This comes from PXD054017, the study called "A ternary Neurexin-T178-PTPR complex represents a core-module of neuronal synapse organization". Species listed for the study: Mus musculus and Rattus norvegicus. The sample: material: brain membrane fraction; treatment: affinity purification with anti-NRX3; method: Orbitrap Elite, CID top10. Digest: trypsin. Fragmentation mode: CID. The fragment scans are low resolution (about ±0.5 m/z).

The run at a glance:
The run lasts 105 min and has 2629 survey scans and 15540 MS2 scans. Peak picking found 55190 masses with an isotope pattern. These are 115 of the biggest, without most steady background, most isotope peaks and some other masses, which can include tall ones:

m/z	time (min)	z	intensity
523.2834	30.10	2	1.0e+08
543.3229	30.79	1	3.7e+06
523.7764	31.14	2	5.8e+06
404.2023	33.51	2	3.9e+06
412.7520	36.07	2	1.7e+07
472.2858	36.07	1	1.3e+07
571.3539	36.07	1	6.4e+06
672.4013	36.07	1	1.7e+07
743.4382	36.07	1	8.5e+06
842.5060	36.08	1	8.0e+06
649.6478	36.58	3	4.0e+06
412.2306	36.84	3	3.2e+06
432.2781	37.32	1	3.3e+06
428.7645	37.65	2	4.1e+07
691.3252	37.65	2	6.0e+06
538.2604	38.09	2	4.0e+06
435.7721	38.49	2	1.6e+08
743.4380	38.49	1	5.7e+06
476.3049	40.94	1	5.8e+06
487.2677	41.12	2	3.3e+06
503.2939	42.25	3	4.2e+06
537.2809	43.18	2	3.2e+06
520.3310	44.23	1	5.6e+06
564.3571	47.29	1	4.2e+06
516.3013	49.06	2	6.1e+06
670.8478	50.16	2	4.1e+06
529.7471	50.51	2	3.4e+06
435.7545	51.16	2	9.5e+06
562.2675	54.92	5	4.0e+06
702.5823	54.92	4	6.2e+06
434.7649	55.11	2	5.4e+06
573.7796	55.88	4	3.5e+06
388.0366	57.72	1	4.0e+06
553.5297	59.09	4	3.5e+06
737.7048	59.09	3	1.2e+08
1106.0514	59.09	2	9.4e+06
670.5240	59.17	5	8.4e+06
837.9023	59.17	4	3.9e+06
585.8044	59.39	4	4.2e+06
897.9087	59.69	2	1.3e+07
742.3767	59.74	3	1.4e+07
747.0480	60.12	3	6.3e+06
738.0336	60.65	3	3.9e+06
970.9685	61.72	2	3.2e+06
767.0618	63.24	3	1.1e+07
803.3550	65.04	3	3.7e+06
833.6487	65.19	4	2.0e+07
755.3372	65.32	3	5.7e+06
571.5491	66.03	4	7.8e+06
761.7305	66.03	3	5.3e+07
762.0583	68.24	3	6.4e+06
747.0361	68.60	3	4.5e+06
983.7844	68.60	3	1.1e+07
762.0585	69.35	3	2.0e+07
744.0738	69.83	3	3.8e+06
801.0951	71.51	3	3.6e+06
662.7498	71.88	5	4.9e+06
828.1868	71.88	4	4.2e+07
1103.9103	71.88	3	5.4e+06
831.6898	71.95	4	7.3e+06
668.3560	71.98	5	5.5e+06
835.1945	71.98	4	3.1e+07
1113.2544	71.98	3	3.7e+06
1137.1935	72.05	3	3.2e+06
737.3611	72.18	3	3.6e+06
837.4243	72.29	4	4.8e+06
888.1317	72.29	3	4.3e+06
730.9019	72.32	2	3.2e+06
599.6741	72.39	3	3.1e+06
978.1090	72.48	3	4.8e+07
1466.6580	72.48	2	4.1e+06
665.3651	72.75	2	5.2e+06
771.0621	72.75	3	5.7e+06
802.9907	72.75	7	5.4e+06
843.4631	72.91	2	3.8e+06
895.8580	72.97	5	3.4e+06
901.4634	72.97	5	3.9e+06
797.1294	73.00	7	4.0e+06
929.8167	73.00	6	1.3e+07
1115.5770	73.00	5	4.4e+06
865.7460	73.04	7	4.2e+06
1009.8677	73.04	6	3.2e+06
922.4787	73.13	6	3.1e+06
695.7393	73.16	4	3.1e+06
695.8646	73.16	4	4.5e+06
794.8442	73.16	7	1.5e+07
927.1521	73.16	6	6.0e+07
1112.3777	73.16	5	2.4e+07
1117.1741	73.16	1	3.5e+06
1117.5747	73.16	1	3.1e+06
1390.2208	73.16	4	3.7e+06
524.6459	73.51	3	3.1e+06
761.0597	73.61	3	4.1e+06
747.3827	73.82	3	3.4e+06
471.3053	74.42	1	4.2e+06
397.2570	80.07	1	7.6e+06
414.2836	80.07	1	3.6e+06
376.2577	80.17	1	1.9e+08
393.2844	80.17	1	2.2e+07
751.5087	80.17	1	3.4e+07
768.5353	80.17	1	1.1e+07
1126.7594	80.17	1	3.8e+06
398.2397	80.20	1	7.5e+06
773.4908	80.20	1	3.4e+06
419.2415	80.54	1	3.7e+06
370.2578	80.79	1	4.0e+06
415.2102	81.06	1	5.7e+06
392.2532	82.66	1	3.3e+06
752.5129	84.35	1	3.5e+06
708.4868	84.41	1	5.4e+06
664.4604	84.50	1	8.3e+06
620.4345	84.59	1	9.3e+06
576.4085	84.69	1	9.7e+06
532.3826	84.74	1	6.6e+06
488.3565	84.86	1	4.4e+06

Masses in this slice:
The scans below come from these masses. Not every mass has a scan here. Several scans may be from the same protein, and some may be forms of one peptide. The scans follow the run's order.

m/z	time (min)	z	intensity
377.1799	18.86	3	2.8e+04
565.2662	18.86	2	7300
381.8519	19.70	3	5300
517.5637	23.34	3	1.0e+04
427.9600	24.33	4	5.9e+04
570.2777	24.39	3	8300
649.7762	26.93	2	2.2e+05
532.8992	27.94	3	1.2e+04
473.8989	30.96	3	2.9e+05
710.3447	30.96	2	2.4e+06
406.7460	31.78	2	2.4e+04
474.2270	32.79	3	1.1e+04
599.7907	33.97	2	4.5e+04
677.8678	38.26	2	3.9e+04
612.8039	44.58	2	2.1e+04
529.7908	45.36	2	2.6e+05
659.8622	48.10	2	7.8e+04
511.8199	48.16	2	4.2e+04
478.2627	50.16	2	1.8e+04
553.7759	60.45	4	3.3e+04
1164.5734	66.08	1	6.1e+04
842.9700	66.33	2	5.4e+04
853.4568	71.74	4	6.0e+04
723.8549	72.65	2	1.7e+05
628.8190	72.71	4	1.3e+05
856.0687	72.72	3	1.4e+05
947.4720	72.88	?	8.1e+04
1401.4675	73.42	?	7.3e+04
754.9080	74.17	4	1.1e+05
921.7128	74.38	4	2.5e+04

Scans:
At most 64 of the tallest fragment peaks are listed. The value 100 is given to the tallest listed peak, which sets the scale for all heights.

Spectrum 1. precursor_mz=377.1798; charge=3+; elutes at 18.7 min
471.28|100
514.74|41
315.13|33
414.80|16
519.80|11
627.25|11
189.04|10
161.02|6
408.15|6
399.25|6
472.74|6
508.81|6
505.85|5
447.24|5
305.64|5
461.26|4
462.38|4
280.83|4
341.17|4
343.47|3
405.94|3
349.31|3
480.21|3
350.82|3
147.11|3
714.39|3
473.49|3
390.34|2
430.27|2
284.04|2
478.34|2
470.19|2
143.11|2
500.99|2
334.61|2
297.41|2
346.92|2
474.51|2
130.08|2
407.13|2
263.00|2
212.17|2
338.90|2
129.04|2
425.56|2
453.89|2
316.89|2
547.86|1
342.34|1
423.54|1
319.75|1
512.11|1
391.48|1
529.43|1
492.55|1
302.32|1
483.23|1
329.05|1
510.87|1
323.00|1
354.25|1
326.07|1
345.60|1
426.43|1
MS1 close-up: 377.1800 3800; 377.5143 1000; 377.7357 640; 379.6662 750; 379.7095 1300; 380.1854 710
Candidate: TSLC(cam)THDPAK
Assignment confidence: 0.99
Ions assigned: 147.11: y1+, 161.02: a2+, 189.04: b2+, 315.13: y3+, 334.61: y6++, 350.82: b6++, 408.15: b7++, 414.80: y7++, 430.27: y4+, 471.28: y8++, 514.74: y9++

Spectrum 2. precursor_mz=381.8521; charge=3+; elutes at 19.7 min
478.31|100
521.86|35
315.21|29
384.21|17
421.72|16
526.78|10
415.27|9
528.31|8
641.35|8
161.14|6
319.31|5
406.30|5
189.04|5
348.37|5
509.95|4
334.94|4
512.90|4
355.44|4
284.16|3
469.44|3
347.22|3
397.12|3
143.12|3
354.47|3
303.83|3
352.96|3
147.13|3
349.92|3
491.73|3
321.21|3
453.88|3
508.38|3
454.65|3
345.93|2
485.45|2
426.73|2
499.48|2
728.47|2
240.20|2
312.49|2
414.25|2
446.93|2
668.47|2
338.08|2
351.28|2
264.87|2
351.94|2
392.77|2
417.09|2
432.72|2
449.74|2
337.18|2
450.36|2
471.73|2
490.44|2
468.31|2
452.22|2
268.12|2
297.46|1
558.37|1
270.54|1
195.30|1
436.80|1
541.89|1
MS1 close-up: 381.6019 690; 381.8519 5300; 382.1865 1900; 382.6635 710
Against scan 1, this peptide measures about 14.02 Da heavier. The peaks in common include that scan's b2+, y1+ and y3+. Moved by the same mass, divided by the ion's charge: scan 1's b7++ to 415.27, y7++ to 421.72, y8++ to 478.31, y9++ to 521.86.
Candidate: TSLC(pam)THDPAK
Assignment confidence: 0.90
Ions assigned: 147.13: y1+, 161.14: a2+, 189.04: b2+, 315.21: y3+, 415.27: b7++, 421.72: y7++, 478.31: y8++, 521.86: y9++, 668.47: y6+

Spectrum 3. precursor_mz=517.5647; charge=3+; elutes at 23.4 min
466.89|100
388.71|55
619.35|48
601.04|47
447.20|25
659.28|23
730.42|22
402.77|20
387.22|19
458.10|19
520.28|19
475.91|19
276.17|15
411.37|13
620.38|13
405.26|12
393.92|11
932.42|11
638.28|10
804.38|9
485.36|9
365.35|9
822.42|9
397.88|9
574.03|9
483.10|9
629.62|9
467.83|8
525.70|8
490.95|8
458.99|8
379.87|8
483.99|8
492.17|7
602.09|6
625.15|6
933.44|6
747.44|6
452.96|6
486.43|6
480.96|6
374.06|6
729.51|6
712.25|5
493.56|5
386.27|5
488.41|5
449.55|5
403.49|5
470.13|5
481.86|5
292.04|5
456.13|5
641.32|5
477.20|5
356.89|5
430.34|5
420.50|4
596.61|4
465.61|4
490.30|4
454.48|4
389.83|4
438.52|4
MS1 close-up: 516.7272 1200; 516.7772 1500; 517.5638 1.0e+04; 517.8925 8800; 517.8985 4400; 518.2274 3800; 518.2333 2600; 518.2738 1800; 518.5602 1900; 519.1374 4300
Candidate: NRDEGS(-h2o)YQVDETR
Assignment confidence: 0.30
Other contenders: NRDE(-h2o)GSYQVDETR (0.25); NRD(-h2o)EGSYQVDETR (0.10)
The fragments leave the site open.
Ions assigned for the first candidate: 276.17: y2+, 365.35: y6-H2O++, 386.27: b3+, 387.22: y3-H2O+, 393.92: b7-H2O++, 402.77: b7++, 405.26: y3+, 466.89: b8++, 490.30: y8++, 520.28: y4+, 574.03: b10++, 619.35: y5+, 620.38: y5+ iso1, 638.28: b11++, 641.32: b6+, 730.42: y6-NH3+, 747.44: y6+, 804.38: b7+, 932.42: b8+, 933.44: b8+ iso1

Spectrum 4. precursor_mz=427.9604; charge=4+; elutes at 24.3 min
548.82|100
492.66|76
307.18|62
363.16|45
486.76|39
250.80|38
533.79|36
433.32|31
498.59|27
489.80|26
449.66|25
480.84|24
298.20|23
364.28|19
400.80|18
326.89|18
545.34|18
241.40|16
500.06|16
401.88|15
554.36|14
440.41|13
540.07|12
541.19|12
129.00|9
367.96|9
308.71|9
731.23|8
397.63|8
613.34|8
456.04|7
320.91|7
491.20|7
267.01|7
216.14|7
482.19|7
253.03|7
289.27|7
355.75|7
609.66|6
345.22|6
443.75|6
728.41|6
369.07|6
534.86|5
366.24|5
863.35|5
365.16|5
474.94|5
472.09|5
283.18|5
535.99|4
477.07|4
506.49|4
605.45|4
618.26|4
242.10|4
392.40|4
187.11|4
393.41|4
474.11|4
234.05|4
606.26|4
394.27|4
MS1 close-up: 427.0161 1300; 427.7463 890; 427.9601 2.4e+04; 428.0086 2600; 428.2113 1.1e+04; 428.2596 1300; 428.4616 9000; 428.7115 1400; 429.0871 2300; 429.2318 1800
Candidate: SKEEQELHDIHSTR
Assignment confidence: 0.99
Ions assigned: 216.14: b2+, 250.80: y4++, 307.18: y5++, 363.16: y3+, 433.32: y7++, 449.66: b11+++ or y11-H2O+++, 474.11: b4+, 480.84: y8-H2O++, 489.80: y8++, 491.20: b8++, 498.59: y12+++, 500.06: y4+, 545.34: y9-H2O++, 548.82: b9++, 554.36: y9++, 605.45: b10++, 613.34: y5+, 618.26: y10++, 728.41: y6+, 731.23: b6+

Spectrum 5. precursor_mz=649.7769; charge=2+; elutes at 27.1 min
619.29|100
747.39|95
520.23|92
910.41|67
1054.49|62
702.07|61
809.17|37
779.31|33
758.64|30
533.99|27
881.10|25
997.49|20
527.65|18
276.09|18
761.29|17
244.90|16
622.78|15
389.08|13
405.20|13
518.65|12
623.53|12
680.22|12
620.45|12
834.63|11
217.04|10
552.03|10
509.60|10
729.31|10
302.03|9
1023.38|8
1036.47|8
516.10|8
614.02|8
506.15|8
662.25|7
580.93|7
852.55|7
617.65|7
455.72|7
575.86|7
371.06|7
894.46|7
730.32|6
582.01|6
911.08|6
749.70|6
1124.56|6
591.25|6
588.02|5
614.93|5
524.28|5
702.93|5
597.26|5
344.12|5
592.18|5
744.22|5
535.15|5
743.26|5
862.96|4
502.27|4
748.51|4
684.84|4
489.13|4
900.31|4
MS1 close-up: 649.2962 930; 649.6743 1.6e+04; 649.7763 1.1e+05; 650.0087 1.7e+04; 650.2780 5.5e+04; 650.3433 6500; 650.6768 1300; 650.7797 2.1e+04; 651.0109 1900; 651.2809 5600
Candidate: DEGSYQVDETR
Assignment confidence: 0.99
Ions assigned: 217.04: a2+, 276.09: y2+, 302.03: b3+, 371.06: b4-H2O+, 389.08: b4+, 405.20: y3+, 455.72: y7++, 502.27: y4-H2O+, 520.23: y4+, 524.28: a5+, 527.65: y9++, 552.03: b5+, 619.29: y5+, 620.45: y5+ iso1, 662.25: b6-H2O+, 680.22: b6+, 729.31: y6-H2O+, 747.39: y6+, 748.51: y6+ iso1, 761.29: b7-H2O+, 779.31: b7+, 894.46: b8+, 910.41: y7+, 997.49: y8+, 1023.38: b9+, 1036.47: y9-H2O+, 1054.49: y9+, 1124.56: b10+

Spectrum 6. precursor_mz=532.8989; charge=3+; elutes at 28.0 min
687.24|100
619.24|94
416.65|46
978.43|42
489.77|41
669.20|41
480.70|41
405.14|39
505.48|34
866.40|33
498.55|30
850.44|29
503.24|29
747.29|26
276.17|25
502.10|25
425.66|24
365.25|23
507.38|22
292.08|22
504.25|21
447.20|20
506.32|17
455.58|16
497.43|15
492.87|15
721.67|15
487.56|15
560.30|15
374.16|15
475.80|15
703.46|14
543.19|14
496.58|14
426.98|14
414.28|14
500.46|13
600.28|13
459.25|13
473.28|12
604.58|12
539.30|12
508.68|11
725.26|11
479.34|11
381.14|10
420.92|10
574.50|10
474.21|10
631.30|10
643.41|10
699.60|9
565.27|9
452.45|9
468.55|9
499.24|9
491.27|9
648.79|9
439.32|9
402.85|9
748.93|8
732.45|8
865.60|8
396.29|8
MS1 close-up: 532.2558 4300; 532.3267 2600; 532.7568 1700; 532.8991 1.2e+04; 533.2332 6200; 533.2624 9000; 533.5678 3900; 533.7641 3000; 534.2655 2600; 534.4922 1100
Relative to scan 5, the neutral mass is about 298.14 Da heavier. Recurring here: scan 5's y2+, y3+, y5+ and y6+. Shifted by that mass: that scan's b3+ to 600.28 (b5+ here), b4+ to 687.24 (b6+ here), b6+ to 978.43 (b8+ here).
Candidate: (fo)-NRDEGSYQVDETR
Assignment confidence: 0.80
Ions assigned: 276.17: y2+, 374.16: y6++, 405.14: y3+, 416.65: b7-H2O++, 425.66: b7++, 480.70: b8-H2O++, 489.77: b8++, 499.24: y8++, 539.30: b9++, 543.19: b4+, 600.28: b5+, 619.24: y5+, 669.20: b6-H2O+, 687.24: b6+, 747.29: y6+, 978.43: b8+

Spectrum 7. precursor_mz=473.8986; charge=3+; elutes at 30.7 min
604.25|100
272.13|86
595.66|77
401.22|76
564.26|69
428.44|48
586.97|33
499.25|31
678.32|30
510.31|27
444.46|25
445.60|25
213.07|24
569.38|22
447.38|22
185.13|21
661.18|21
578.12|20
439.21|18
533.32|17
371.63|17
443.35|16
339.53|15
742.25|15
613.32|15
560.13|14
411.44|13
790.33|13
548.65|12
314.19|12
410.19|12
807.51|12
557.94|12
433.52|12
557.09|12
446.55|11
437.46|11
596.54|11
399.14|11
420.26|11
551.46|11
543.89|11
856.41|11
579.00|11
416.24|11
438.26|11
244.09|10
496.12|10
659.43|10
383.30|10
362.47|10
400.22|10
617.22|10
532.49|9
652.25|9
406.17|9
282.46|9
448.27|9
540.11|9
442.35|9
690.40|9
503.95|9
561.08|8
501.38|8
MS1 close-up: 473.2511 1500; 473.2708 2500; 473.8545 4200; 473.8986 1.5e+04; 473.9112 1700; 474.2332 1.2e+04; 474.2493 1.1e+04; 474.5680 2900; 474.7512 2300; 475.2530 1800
Candidate: VITNANENYEPR
Assignment confidence: 0.99
Ions assigned: 185.13: a2+, 213.07: b2+, 272.13: y2+, 314.19: b3+, 371.63: b7++, 401.22: y3+, 410.19: b4-H2O+, 499.25: b5+, 510.31: b9++, 564.26: y4+, 604.25: y10++, 613.32: b6+, 678.32: y5+, 856.41: b8+

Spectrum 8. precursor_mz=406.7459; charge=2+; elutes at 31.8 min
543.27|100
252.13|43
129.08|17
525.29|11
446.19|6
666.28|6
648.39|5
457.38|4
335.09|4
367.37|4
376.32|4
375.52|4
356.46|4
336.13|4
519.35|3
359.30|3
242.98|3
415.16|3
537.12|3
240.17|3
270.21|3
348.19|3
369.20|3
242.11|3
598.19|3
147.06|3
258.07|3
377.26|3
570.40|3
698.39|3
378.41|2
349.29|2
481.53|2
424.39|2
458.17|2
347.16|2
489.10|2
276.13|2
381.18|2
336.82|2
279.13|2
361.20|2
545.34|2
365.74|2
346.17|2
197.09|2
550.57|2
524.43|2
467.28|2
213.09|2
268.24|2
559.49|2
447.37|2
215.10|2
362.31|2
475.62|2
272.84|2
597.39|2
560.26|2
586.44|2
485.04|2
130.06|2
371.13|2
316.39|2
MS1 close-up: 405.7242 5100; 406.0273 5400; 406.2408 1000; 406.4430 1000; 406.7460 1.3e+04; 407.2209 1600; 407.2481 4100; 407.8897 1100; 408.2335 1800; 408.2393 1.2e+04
Candidate: (fo)-LKPGLEK
Assignment confidence: 0.85
Ions assigned: 129.08: y1-H2O+, 147.06: y1+, 242.11: a2+, 252.13: b2-H2O+, 258.07: y2-H2O+, 270.21: b2+, 276.13: y2+, 446.19: y4+, 447.37: y4+ iso1, 519.35: b5-H2O+, 525.29: y5-H2O+, 543.27: y5+, 648.39: b6-H2O+, 666.28: b6+

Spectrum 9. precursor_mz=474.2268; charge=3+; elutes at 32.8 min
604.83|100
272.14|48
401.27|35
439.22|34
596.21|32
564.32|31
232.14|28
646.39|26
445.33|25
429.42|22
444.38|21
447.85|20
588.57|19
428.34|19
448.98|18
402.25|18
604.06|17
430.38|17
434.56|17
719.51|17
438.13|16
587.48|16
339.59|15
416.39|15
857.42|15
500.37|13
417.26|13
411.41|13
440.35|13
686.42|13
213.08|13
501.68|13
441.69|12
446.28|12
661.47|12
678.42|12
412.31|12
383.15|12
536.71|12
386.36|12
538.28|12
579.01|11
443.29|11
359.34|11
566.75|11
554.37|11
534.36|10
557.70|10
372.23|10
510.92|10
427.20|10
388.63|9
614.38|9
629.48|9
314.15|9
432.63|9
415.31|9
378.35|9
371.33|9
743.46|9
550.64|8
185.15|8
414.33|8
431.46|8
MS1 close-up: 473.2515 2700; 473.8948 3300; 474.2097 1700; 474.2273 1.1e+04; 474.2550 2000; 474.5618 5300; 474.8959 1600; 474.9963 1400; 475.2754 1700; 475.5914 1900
Relative to scan 7, the neutral mass is about 0.98 Da heavier. Shared peaks include scan 7's b3+, y2+, y3+, y4+ and y5+.
Candidate: VITN(deam)ANENYEPR
Assignment confidence: 0.70
Other contenders: VITNAN(deam)ENYEPR (0.30)
The fragments leave the site open.
Ions assigned for the first candidate: 272.14: y2+, 314.15: b3+, 372.23: b7++, 401.27: y3+, 429.42: b8++ or b4+, 500.37: b5+, 510.92: b9++, 554.37: y9++, 564.32: y4+, 604.83: y10++, 614.38: b6+, 661.47: y11++, 678.42: y5+, 743.46: b7+, 857.42: b8+

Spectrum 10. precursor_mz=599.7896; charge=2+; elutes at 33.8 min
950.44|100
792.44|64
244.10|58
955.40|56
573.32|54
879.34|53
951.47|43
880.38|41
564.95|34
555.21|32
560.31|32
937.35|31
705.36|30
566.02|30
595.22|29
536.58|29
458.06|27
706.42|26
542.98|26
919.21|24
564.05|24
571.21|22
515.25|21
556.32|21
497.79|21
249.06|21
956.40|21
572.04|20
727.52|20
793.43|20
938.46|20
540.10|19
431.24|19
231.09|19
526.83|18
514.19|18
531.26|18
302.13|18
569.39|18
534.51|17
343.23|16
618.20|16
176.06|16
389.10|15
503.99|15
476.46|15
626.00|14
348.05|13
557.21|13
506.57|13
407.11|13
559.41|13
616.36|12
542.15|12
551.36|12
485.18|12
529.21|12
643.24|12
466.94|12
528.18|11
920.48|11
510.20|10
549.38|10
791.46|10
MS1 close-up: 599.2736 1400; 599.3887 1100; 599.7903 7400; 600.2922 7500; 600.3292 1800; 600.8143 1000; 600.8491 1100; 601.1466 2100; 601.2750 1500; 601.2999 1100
Candidate: FTASSSSGMVPK
Assignment confidence: 0.99
Ions assigned: 231.09: b2-H2O+, 244.10: y2+, 249.06: b2+, 302.13: b3-H2O+, 343.23: y3+, 389.10: b4-H2O+, 407.11: b4+, 531.26: y5+, 618.20: y6+, 705.36: y7+, 792.44: y8+, 793.43: y8+ iso1, 879.34: y9+, 937.35: b10-H2O+, 938.46: b10-H2O+ iso1, 950.44: y10+, 951.47: y10+ iso1, 955.40: b10+, 956.40: b10+ iso1

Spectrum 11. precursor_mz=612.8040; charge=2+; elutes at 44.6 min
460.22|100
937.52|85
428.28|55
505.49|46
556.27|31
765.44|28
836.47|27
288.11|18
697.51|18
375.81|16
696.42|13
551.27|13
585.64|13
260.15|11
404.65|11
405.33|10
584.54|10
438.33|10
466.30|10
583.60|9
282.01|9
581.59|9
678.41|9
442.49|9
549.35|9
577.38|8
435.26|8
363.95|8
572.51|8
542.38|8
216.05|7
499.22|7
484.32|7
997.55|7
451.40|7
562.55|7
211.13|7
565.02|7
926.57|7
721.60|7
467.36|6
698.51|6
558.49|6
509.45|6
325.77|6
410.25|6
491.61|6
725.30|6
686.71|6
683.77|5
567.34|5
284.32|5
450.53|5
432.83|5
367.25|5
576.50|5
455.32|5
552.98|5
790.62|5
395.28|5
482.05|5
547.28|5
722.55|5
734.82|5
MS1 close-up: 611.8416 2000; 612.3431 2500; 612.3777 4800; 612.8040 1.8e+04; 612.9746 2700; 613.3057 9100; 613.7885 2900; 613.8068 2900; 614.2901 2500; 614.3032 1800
Candidate: IC(pam)TASENFLR
Assignment confidence: 0.75
Ions assigned: 260.15: a2+, 288.11: b2+ or y2+, 435.26: y3+, 460.22: b4+, 547.28: b5+, 549.35: y4+, 556.27: y9++, 678.41: y5+, 765.44: y6+, 836.47: y7+, 937.52: y8+

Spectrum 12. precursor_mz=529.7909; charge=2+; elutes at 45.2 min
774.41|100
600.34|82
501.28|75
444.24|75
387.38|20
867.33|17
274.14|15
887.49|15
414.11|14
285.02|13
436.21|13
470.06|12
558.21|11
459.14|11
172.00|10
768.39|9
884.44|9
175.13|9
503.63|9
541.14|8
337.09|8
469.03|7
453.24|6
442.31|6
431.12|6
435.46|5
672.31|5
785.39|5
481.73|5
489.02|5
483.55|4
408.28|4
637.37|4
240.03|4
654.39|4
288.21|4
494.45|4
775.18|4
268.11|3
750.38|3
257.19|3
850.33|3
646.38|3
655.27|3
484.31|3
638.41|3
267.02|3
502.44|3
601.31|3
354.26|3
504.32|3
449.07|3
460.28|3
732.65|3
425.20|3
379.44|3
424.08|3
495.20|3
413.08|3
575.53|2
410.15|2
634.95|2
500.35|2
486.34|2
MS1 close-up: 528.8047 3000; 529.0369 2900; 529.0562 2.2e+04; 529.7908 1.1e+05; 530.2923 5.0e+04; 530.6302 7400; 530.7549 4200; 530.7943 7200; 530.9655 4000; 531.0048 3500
Candidate: GNLC(pam)VNLVR
Assignment confidence: 0.60
Other contenders: GNLC(pam)VNIVR (0.30)
These differ only by I and L, which have the same mass.
Ions assigned for the first candidate: 172.00: b2+, 175.13: y1+, 267.02: b3-H2O+, 268.11: b3-NH3+, 274.14: y2+, 285.02: b3+, 387.38: y3+, 444.24: y7++, 459.14: b4+, 460.28: b4+ iso1, 501.28: y4+, 502.44: y4+ iso1, 541.14: b5-NH3+, 558.21: b5+, 600.34: y5+, 601.31: y5+ iso1, 672.31: b6+, 768.39: b7-NH3+, 774.41: y6+, 785.39: b7+, 867.33: b8-NH3+, 884.44: b8+, 887.49: y7+

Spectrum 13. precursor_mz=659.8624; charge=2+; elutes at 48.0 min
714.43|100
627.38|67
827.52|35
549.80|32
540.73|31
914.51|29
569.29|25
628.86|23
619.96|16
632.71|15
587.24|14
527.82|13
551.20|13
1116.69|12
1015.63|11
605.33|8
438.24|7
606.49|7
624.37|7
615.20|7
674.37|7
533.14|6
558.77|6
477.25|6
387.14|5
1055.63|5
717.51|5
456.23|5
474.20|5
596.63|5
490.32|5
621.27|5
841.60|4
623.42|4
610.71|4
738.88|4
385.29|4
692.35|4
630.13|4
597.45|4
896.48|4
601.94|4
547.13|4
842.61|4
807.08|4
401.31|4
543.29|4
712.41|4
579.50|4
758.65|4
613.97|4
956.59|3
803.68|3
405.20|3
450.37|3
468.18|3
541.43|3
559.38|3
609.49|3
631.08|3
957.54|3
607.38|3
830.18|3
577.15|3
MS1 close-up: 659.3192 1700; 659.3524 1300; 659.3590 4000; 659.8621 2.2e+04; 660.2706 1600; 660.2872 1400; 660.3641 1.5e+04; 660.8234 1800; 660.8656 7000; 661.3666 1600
Candidate: TTTTSLSPELIR
Assignment confidence: 0.99
Ions assigned: 387.14: b4-H2O+, 401.31: y3+, 405.20: b4+, 474.20: b5-H2O+, 549.80: y10-H2O++, 587.24: b6-H2O+, 605.33: b6+, 627.38: y5+, 674.37: b7-H2O+, 692.35: b7+, 714.43: y6+, 827.52: y7+, 896.48: y8-H2O+, 914.51: y8+, 1015.63: y9+, 1116.69: y10+

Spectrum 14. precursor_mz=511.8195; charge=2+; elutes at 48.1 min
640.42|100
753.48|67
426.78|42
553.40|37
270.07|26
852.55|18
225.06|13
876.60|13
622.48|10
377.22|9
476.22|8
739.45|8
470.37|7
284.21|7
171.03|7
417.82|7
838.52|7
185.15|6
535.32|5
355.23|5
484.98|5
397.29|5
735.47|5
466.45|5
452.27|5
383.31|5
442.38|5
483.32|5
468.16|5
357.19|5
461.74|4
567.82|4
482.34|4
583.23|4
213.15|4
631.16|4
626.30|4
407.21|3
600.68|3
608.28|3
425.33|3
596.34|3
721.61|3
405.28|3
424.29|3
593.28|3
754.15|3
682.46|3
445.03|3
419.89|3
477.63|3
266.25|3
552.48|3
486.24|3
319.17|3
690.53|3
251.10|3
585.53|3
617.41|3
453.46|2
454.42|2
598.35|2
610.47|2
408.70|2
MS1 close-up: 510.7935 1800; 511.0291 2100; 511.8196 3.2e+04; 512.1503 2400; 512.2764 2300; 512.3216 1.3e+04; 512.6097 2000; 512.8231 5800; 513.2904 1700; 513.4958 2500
Candidate: VAIIRT(fo)PPK
Assignment confidence: 0.85
Ions assigned: 171.03: b2+, 266.25: b3-H2O+, 284.21: b3+, 397.29: b4+, 426.78: y7++, 452.27: y4-H2O+, 470.37: y4+, 535.32: b5-H2O+, 553.40: b5+, 626.30: y5+, 682.46: b6+, 739.45: y6+, 852.55: y7+, 876.60: b8+

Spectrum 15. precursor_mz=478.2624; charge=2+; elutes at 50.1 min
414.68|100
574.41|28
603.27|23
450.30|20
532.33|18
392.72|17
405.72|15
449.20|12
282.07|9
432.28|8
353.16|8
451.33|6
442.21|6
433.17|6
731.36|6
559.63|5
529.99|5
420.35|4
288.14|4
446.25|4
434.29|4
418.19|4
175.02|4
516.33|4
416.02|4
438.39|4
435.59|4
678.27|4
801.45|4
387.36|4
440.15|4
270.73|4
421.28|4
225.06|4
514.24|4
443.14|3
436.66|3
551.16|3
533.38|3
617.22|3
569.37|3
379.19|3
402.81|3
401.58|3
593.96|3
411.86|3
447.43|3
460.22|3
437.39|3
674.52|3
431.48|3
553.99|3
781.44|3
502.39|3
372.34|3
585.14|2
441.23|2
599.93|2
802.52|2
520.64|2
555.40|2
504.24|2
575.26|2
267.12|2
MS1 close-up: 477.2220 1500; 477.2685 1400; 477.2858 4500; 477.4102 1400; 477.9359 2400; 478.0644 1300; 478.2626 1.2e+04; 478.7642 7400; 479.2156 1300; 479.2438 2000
Candidate: (fo)-VPGASEVIR
Assignment confidence: 0.90
Ions assigned: 175.02: y1+, 225.06: b2+, 282.07: b3+, 288.14: y2+, 353.16: b4+, 387.36: y3+, 405.72: y8-H2O++, 414.68: y8++, 440.15: b5+, 516.33: y4+, 551.16: b6-H2O+, 603.27: y5+, 731.36: y7+, 781.44: b8+

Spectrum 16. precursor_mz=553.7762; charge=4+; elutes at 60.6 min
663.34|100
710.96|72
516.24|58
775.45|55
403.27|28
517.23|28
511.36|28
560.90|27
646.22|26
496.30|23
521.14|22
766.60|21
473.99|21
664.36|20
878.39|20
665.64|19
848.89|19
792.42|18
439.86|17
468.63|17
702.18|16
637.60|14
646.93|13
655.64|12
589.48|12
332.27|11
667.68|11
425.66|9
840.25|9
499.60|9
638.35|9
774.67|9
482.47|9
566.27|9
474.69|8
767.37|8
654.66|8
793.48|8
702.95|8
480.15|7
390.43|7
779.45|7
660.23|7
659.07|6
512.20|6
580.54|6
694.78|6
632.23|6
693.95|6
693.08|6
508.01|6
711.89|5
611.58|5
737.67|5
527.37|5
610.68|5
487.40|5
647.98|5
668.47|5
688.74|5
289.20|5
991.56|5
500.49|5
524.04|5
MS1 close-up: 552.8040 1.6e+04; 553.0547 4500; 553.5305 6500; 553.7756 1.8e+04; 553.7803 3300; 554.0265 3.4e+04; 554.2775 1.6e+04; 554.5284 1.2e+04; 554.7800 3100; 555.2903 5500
Candidate: LGEHNIDVLEGNEQ(deam)FINAAK
Assignment confidence: 0.80
Other contenders: LGEHNIDVLEGN(deam)EQFINAAK (0.20)
The fragments leave the site open.
Ions assigned for the first candidate: 289.20: y3+, 332.27: y6++, 403.27: y4+, 439.86: b8++, 496.30: b9++, 516.24: y5+, 560.90: b10++, 589.48: b11++, 646.22: b12++ or b6-H2O+, 663.34: y6+, 667.68: y12++, 710.96: b13++, 779.45: b7+, 792.42: y7+, 793.48: y7+ iso1, 848.89: b15++, 878.39: b8+, 991.56: b9+

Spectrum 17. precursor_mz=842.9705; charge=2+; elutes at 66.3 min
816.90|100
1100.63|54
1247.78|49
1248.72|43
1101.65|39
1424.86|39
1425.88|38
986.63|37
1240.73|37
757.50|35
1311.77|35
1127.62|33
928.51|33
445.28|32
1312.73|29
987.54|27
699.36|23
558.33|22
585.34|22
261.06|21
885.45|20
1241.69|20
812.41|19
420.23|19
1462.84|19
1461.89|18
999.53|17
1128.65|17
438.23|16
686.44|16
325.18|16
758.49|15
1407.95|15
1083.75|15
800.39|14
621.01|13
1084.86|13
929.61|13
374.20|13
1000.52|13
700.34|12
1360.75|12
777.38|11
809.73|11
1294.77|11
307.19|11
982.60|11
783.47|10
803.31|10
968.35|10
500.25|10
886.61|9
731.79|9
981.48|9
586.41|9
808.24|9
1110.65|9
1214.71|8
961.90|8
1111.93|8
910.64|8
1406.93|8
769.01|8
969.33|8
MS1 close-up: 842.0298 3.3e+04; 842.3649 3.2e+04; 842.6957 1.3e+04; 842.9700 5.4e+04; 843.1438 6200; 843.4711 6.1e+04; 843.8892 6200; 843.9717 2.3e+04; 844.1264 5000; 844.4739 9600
Candidate: unidentified

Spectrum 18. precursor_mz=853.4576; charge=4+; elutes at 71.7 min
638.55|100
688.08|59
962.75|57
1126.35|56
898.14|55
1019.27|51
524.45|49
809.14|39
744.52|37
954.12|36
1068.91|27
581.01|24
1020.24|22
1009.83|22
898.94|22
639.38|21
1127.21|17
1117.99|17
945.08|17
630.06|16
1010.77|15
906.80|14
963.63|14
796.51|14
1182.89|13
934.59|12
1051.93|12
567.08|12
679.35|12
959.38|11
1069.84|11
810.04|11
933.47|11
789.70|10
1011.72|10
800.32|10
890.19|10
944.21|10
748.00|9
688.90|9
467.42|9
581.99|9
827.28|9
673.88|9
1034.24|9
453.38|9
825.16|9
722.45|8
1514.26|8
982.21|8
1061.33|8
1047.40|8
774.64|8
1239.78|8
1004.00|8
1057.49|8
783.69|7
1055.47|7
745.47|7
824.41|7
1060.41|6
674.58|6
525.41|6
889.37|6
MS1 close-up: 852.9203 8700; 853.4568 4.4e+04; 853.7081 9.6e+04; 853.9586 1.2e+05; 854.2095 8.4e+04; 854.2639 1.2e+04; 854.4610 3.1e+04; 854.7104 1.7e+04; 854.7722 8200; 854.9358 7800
Candidate: IQVRLGEHNIN(deam)VLEGNEQFIDAANIIKHPK
Assignment confidence: 0.75
Other contenders: IQVRLGEHN(deam)INVLEGNEQFIDAANIIKHPK (0.10)
The fragments leave the site open.
Ions assigned for the first candidate: 467.42: b8++, 524.45: b9++, 581.01: b10++, 638.55: b11++, 688.08: b12++, 744.52: b13++, 748.00: y13++, 796.51: b7+, 809.14: b14++, 898.14: y16++, 933.47: b8+, 934.59: y25+++, 959.38: b17++, 962.75: y17++, 1019.27: y18++, 1047.40: b9+, 1057.49: y28+++, 1068.91: y19++, 1126.35: y20++, 1182.89: y21++, 1239.78: y22++

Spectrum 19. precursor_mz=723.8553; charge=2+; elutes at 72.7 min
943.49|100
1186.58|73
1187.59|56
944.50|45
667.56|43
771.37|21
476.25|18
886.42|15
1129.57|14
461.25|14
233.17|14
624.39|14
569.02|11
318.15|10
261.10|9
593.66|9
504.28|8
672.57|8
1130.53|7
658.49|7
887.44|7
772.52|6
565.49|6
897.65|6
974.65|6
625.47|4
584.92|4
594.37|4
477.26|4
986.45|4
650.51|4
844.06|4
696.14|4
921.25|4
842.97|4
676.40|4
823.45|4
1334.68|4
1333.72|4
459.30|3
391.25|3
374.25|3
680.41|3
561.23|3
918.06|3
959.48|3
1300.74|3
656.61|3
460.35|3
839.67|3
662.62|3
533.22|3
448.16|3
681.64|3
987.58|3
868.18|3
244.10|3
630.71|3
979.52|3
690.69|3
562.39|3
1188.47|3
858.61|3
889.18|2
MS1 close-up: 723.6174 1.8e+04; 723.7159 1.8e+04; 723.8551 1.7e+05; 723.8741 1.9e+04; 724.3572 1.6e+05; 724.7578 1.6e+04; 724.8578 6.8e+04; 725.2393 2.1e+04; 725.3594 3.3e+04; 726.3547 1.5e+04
Candidate: IFGWGDFYSNIK
Assignment confidence: 0.99
Ions assigned: 233.17: a2+, 261.10: b2+, 318.15: b3+, 374.25: y3+, 461.25: y4+, 476.25: a4+, 504.28: b4+, 533.22: a5+, 561.23: b5+, 593.66: y10++, 624.39: y5+, 625.47: y5+ iso1, 667.56: y11++, 676.40: b6+, 771.37: y6+, 772.52: y6+ iso1, 823.45: b7+, 886.42: y7+, 887.44: y7+ iso1, 943.49: y8+, 944.50: y8+ iso1, 986.45: b8+, 987.58: b8+ iso1, 1129.57: y9+, 1130.53: y9+ iso1, 1186.58: y10+, 1300.74: b11+, 1333.72: y11+, 1334.68: y11+ iso1

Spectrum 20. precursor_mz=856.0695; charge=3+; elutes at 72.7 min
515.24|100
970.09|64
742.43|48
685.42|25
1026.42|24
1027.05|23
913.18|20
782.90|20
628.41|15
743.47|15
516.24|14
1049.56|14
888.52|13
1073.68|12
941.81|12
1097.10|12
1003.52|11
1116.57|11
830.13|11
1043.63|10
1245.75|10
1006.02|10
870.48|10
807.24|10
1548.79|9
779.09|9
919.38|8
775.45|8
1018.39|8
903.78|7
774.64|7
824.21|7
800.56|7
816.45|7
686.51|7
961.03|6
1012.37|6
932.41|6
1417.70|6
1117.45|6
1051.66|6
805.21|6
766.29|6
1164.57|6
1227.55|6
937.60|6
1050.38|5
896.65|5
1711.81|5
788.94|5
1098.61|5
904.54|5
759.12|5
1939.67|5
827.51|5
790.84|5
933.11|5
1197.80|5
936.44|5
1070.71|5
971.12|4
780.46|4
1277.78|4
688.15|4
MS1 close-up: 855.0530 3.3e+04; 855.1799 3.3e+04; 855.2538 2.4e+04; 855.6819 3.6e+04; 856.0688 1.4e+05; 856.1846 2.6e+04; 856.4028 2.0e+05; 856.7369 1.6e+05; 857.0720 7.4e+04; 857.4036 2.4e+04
Candidate: TASGESEILDLEGDMYLGGLPENR
Assignment confidence: 0.99
Ions assigned: 515.24: y4+, 516.24: y4+ iso1, 628.41: y5+, 685.42: y6+, 686.51: y6+ iso1, 742.43: y7+, 743.47: y7+ iso1, 775.45: b8+, 870.48: b9-H2O+, 888.52: b9+, 896.65: y16++, 913.18: b17++, 941.81: b18++, 961.03: b19-H2O++, 970.09: b19++, 1003.52: b10+, 1026.42: b20++, 1098.61: b11-H2O+, 1116.57: b11+, 1117.45: b11+ iso1, 1197.80: y22++, 1227.55: b12-H2O+, 1245.75: b12+, 1417.70: b14+, 1548.79: b15+, 1711.81: b16+

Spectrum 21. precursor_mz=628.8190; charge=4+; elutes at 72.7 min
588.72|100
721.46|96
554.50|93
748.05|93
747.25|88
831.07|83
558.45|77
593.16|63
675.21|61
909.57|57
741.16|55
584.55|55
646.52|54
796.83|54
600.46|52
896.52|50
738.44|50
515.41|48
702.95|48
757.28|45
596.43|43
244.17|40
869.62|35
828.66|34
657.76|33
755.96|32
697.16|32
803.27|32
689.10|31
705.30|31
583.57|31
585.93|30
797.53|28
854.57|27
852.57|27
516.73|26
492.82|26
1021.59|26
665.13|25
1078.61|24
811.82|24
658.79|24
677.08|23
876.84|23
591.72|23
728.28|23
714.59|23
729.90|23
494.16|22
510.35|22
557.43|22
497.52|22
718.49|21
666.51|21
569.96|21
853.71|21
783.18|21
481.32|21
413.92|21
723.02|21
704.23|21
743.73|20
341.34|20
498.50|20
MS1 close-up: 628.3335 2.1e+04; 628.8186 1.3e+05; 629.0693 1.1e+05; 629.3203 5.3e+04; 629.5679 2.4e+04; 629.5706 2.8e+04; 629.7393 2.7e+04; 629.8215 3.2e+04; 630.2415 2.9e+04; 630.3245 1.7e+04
Candidate: NLDLKGDLYMAGLAQGMYSNLPK
Assignment confidence: 0.99
Ions assigned: 244.17: y2+, 558.45: y5+, 584.55: b5+, 646.52: b12++, 666.51: y13-H2O++, 702.95: b13++, 721.46: y6+, 738.44: b14++ or b7-H2O+, 741.16: y14++, 831.07: b16++, 852.57: y7+, 869.62: b8+, 896.52: b17++, 909.57: y8+, 1021.59: b19++, 1078.61: b20++

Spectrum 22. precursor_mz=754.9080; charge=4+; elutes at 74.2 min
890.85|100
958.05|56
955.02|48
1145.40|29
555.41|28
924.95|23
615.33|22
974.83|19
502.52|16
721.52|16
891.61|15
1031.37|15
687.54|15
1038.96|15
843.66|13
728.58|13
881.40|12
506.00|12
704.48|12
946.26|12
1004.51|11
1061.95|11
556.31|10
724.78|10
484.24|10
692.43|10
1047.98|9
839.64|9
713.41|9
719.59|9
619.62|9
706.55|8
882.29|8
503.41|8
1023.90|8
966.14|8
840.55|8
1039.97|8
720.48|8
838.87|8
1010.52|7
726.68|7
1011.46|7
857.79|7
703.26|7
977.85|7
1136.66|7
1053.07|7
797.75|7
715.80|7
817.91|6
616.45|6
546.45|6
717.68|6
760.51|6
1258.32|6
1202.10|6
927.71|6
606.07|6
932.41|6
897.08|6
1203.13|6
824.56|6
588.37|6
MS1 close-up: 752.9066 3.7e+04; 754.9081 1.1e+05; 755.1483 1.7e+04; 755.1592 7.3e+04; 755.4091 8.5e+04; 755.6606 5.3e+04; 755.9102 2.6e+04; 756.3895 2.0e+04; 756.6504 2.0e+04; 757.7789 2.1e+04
Candidate: none found

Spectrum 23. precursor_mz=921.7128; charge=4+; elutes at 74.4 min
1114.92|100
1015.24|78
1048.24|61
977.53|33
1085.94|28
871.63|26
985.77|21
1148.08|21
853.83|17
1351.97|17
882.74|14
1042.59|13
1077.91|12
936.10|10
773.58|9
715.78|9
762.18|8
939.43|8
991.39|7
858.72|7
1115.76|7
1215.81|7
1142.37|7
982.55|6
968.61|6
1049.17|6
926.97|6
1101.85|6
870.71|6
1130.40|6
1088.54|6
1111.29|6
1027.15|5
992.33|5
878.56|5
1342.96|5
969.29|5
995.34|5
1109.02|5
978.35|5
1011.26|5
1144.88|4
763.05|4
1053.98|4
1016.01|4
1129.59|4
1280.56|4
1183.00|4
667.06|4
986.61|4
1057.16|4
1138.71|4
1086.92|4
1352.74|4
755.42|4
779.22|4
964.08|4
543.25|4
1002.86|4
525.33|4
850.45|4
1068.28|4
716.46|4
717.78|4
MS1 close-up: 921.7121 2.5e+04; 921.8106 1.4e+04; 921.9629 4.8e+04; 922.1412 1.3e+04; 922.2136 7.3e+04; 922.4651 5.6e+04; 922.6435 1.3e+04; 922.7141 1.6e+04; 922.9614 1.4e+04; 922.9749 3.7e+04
Candidate: DGAVSLVINLGSGAFEAIVEPVN(deam)GKFNDNAWHDVK
Assignment confidence: 0.85
Other contenders: DGAVSLVINLGSGAFEAIVEPVNGKFN(deam)DNAWHDVK (0.10)
The fragments leave the site open.
Ions assigned for the first candidate: 525.33: b6-H2O+, 543.25: b6+, 715.78: y12++, 762.18: y20+++, 773.58: y13++, 853.83: y23+++, 871.63: y15++, 882.74: y24+++, 936.10: y16++, 977.53: y27+++, 982.55: b10+, 985.77: y17++, 1015.24: y28+++, 1048.24: y29+++, 1077.91: y19++, 1085.94: y30+++, 1114.92: y31+++, 1215.81: y21++, 1351.97: y25++

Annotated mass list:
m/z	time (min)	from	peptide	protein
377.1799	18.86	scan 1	TSLC(cam)THDPAK	Nxph3
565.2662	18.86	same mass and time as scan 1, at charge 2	TSLC(cam)THDPAK	Nxph3
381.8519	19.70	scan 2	TSLC(pam)THDPAK	Nxph3
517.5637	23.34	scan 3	NRDEGS(-h2o)YQVDETR (only a guess)	Nrxn3, if the peptide is right
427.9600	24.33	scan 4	SKEEQELHDIHSTR	Gpm6a
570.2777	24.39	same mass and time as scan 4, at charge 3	SKEEQELHDIHSTR	Gpm6a
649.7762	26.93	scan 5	DEGSYQVDETR	Nrxn3
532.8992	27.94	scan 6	(fo)-NRDEGSYQVDETR (uncertain)	Nrxn3, if the peptide is right
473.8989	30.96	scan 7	VITNANENYEPR	C1qb
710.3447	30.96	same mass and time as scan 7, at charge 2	VITNANENYEPR	C1qb
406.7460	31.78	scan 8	(fo)-LKPGLEK	Cnp
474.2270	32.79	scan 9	VITN(deam)ANENYEPR (site uncertain)	C1qb
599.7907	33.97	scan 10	FTASSSSGMVPK	Nrxn3
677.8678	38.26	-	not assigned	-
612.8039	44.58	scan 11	IC(pam)TASENFLR (uncertain)	Gpm6a, if the peptide is right
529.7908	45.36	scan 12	GNLC(pam)VNLVR (I or L uncertain)	C1qb
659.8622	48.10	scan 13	TTTTSLSPELIR	Nrxn3
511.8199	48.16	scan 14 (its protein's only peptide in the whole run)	VAIIRT(fo)PPK	Map2 (rests on one peptide)
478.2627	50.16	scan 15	(fo)-VPGASEVIR	Nrxn3
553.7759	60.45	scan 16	LGEHNIDVLEGNEQ(deam)FINAAK (site uncertain)	Trypsin (P00761) of Sus scrofa, a contaminant
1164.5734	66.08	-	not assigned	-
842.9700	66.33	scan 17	not assigned	-
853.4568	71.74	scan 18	IQVRLGEHNIN(deam)VLEGNEQFIDAANIIKHPK (site uncertain)	Try10
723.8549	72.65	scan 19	IFGWGDFYSNIK	Nxph3
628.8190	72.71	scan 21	NLDLKGDLYMAGLAQGMYSNLPK	Nrxn3
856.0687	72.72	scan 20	TASGESEILDLEGDMYLGGLPENR	Nrxn3
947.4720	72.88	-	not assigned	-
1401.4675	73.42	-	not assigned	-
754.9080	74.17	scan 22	not assigned	-
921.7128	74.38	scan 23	DGAVSLVINLGSGAFEAIVEPVN(deam)GKFNDNAWHDVK (site uncertain)	Nrxn3

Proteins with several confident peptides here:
- Scans 1, 2 and 19: 2 peptides of Neurexophilin-3 (Nxph3, Q91VX5). These scans cover residues 99-110 and 188-197 of its 252 residues.
- Scans 5, 10, 13, 15, 20, 21 and 23: 7 peptides of Neurexin-3 (Nrxn3, Q6P9K9). These scans cover residues 312-346, 566-589, 985-1007, 1400-1423, 1482-1490 and 1524-1534 of its 1571 residues. Scans 3 and 6 may belong here too.
- Scans 7, 9 and 12: 2 peptides of Complement C1q subcomponent subunit B (C1qb, P14106). These scans cover residues 143-154 and 176-184 of its 253 residues.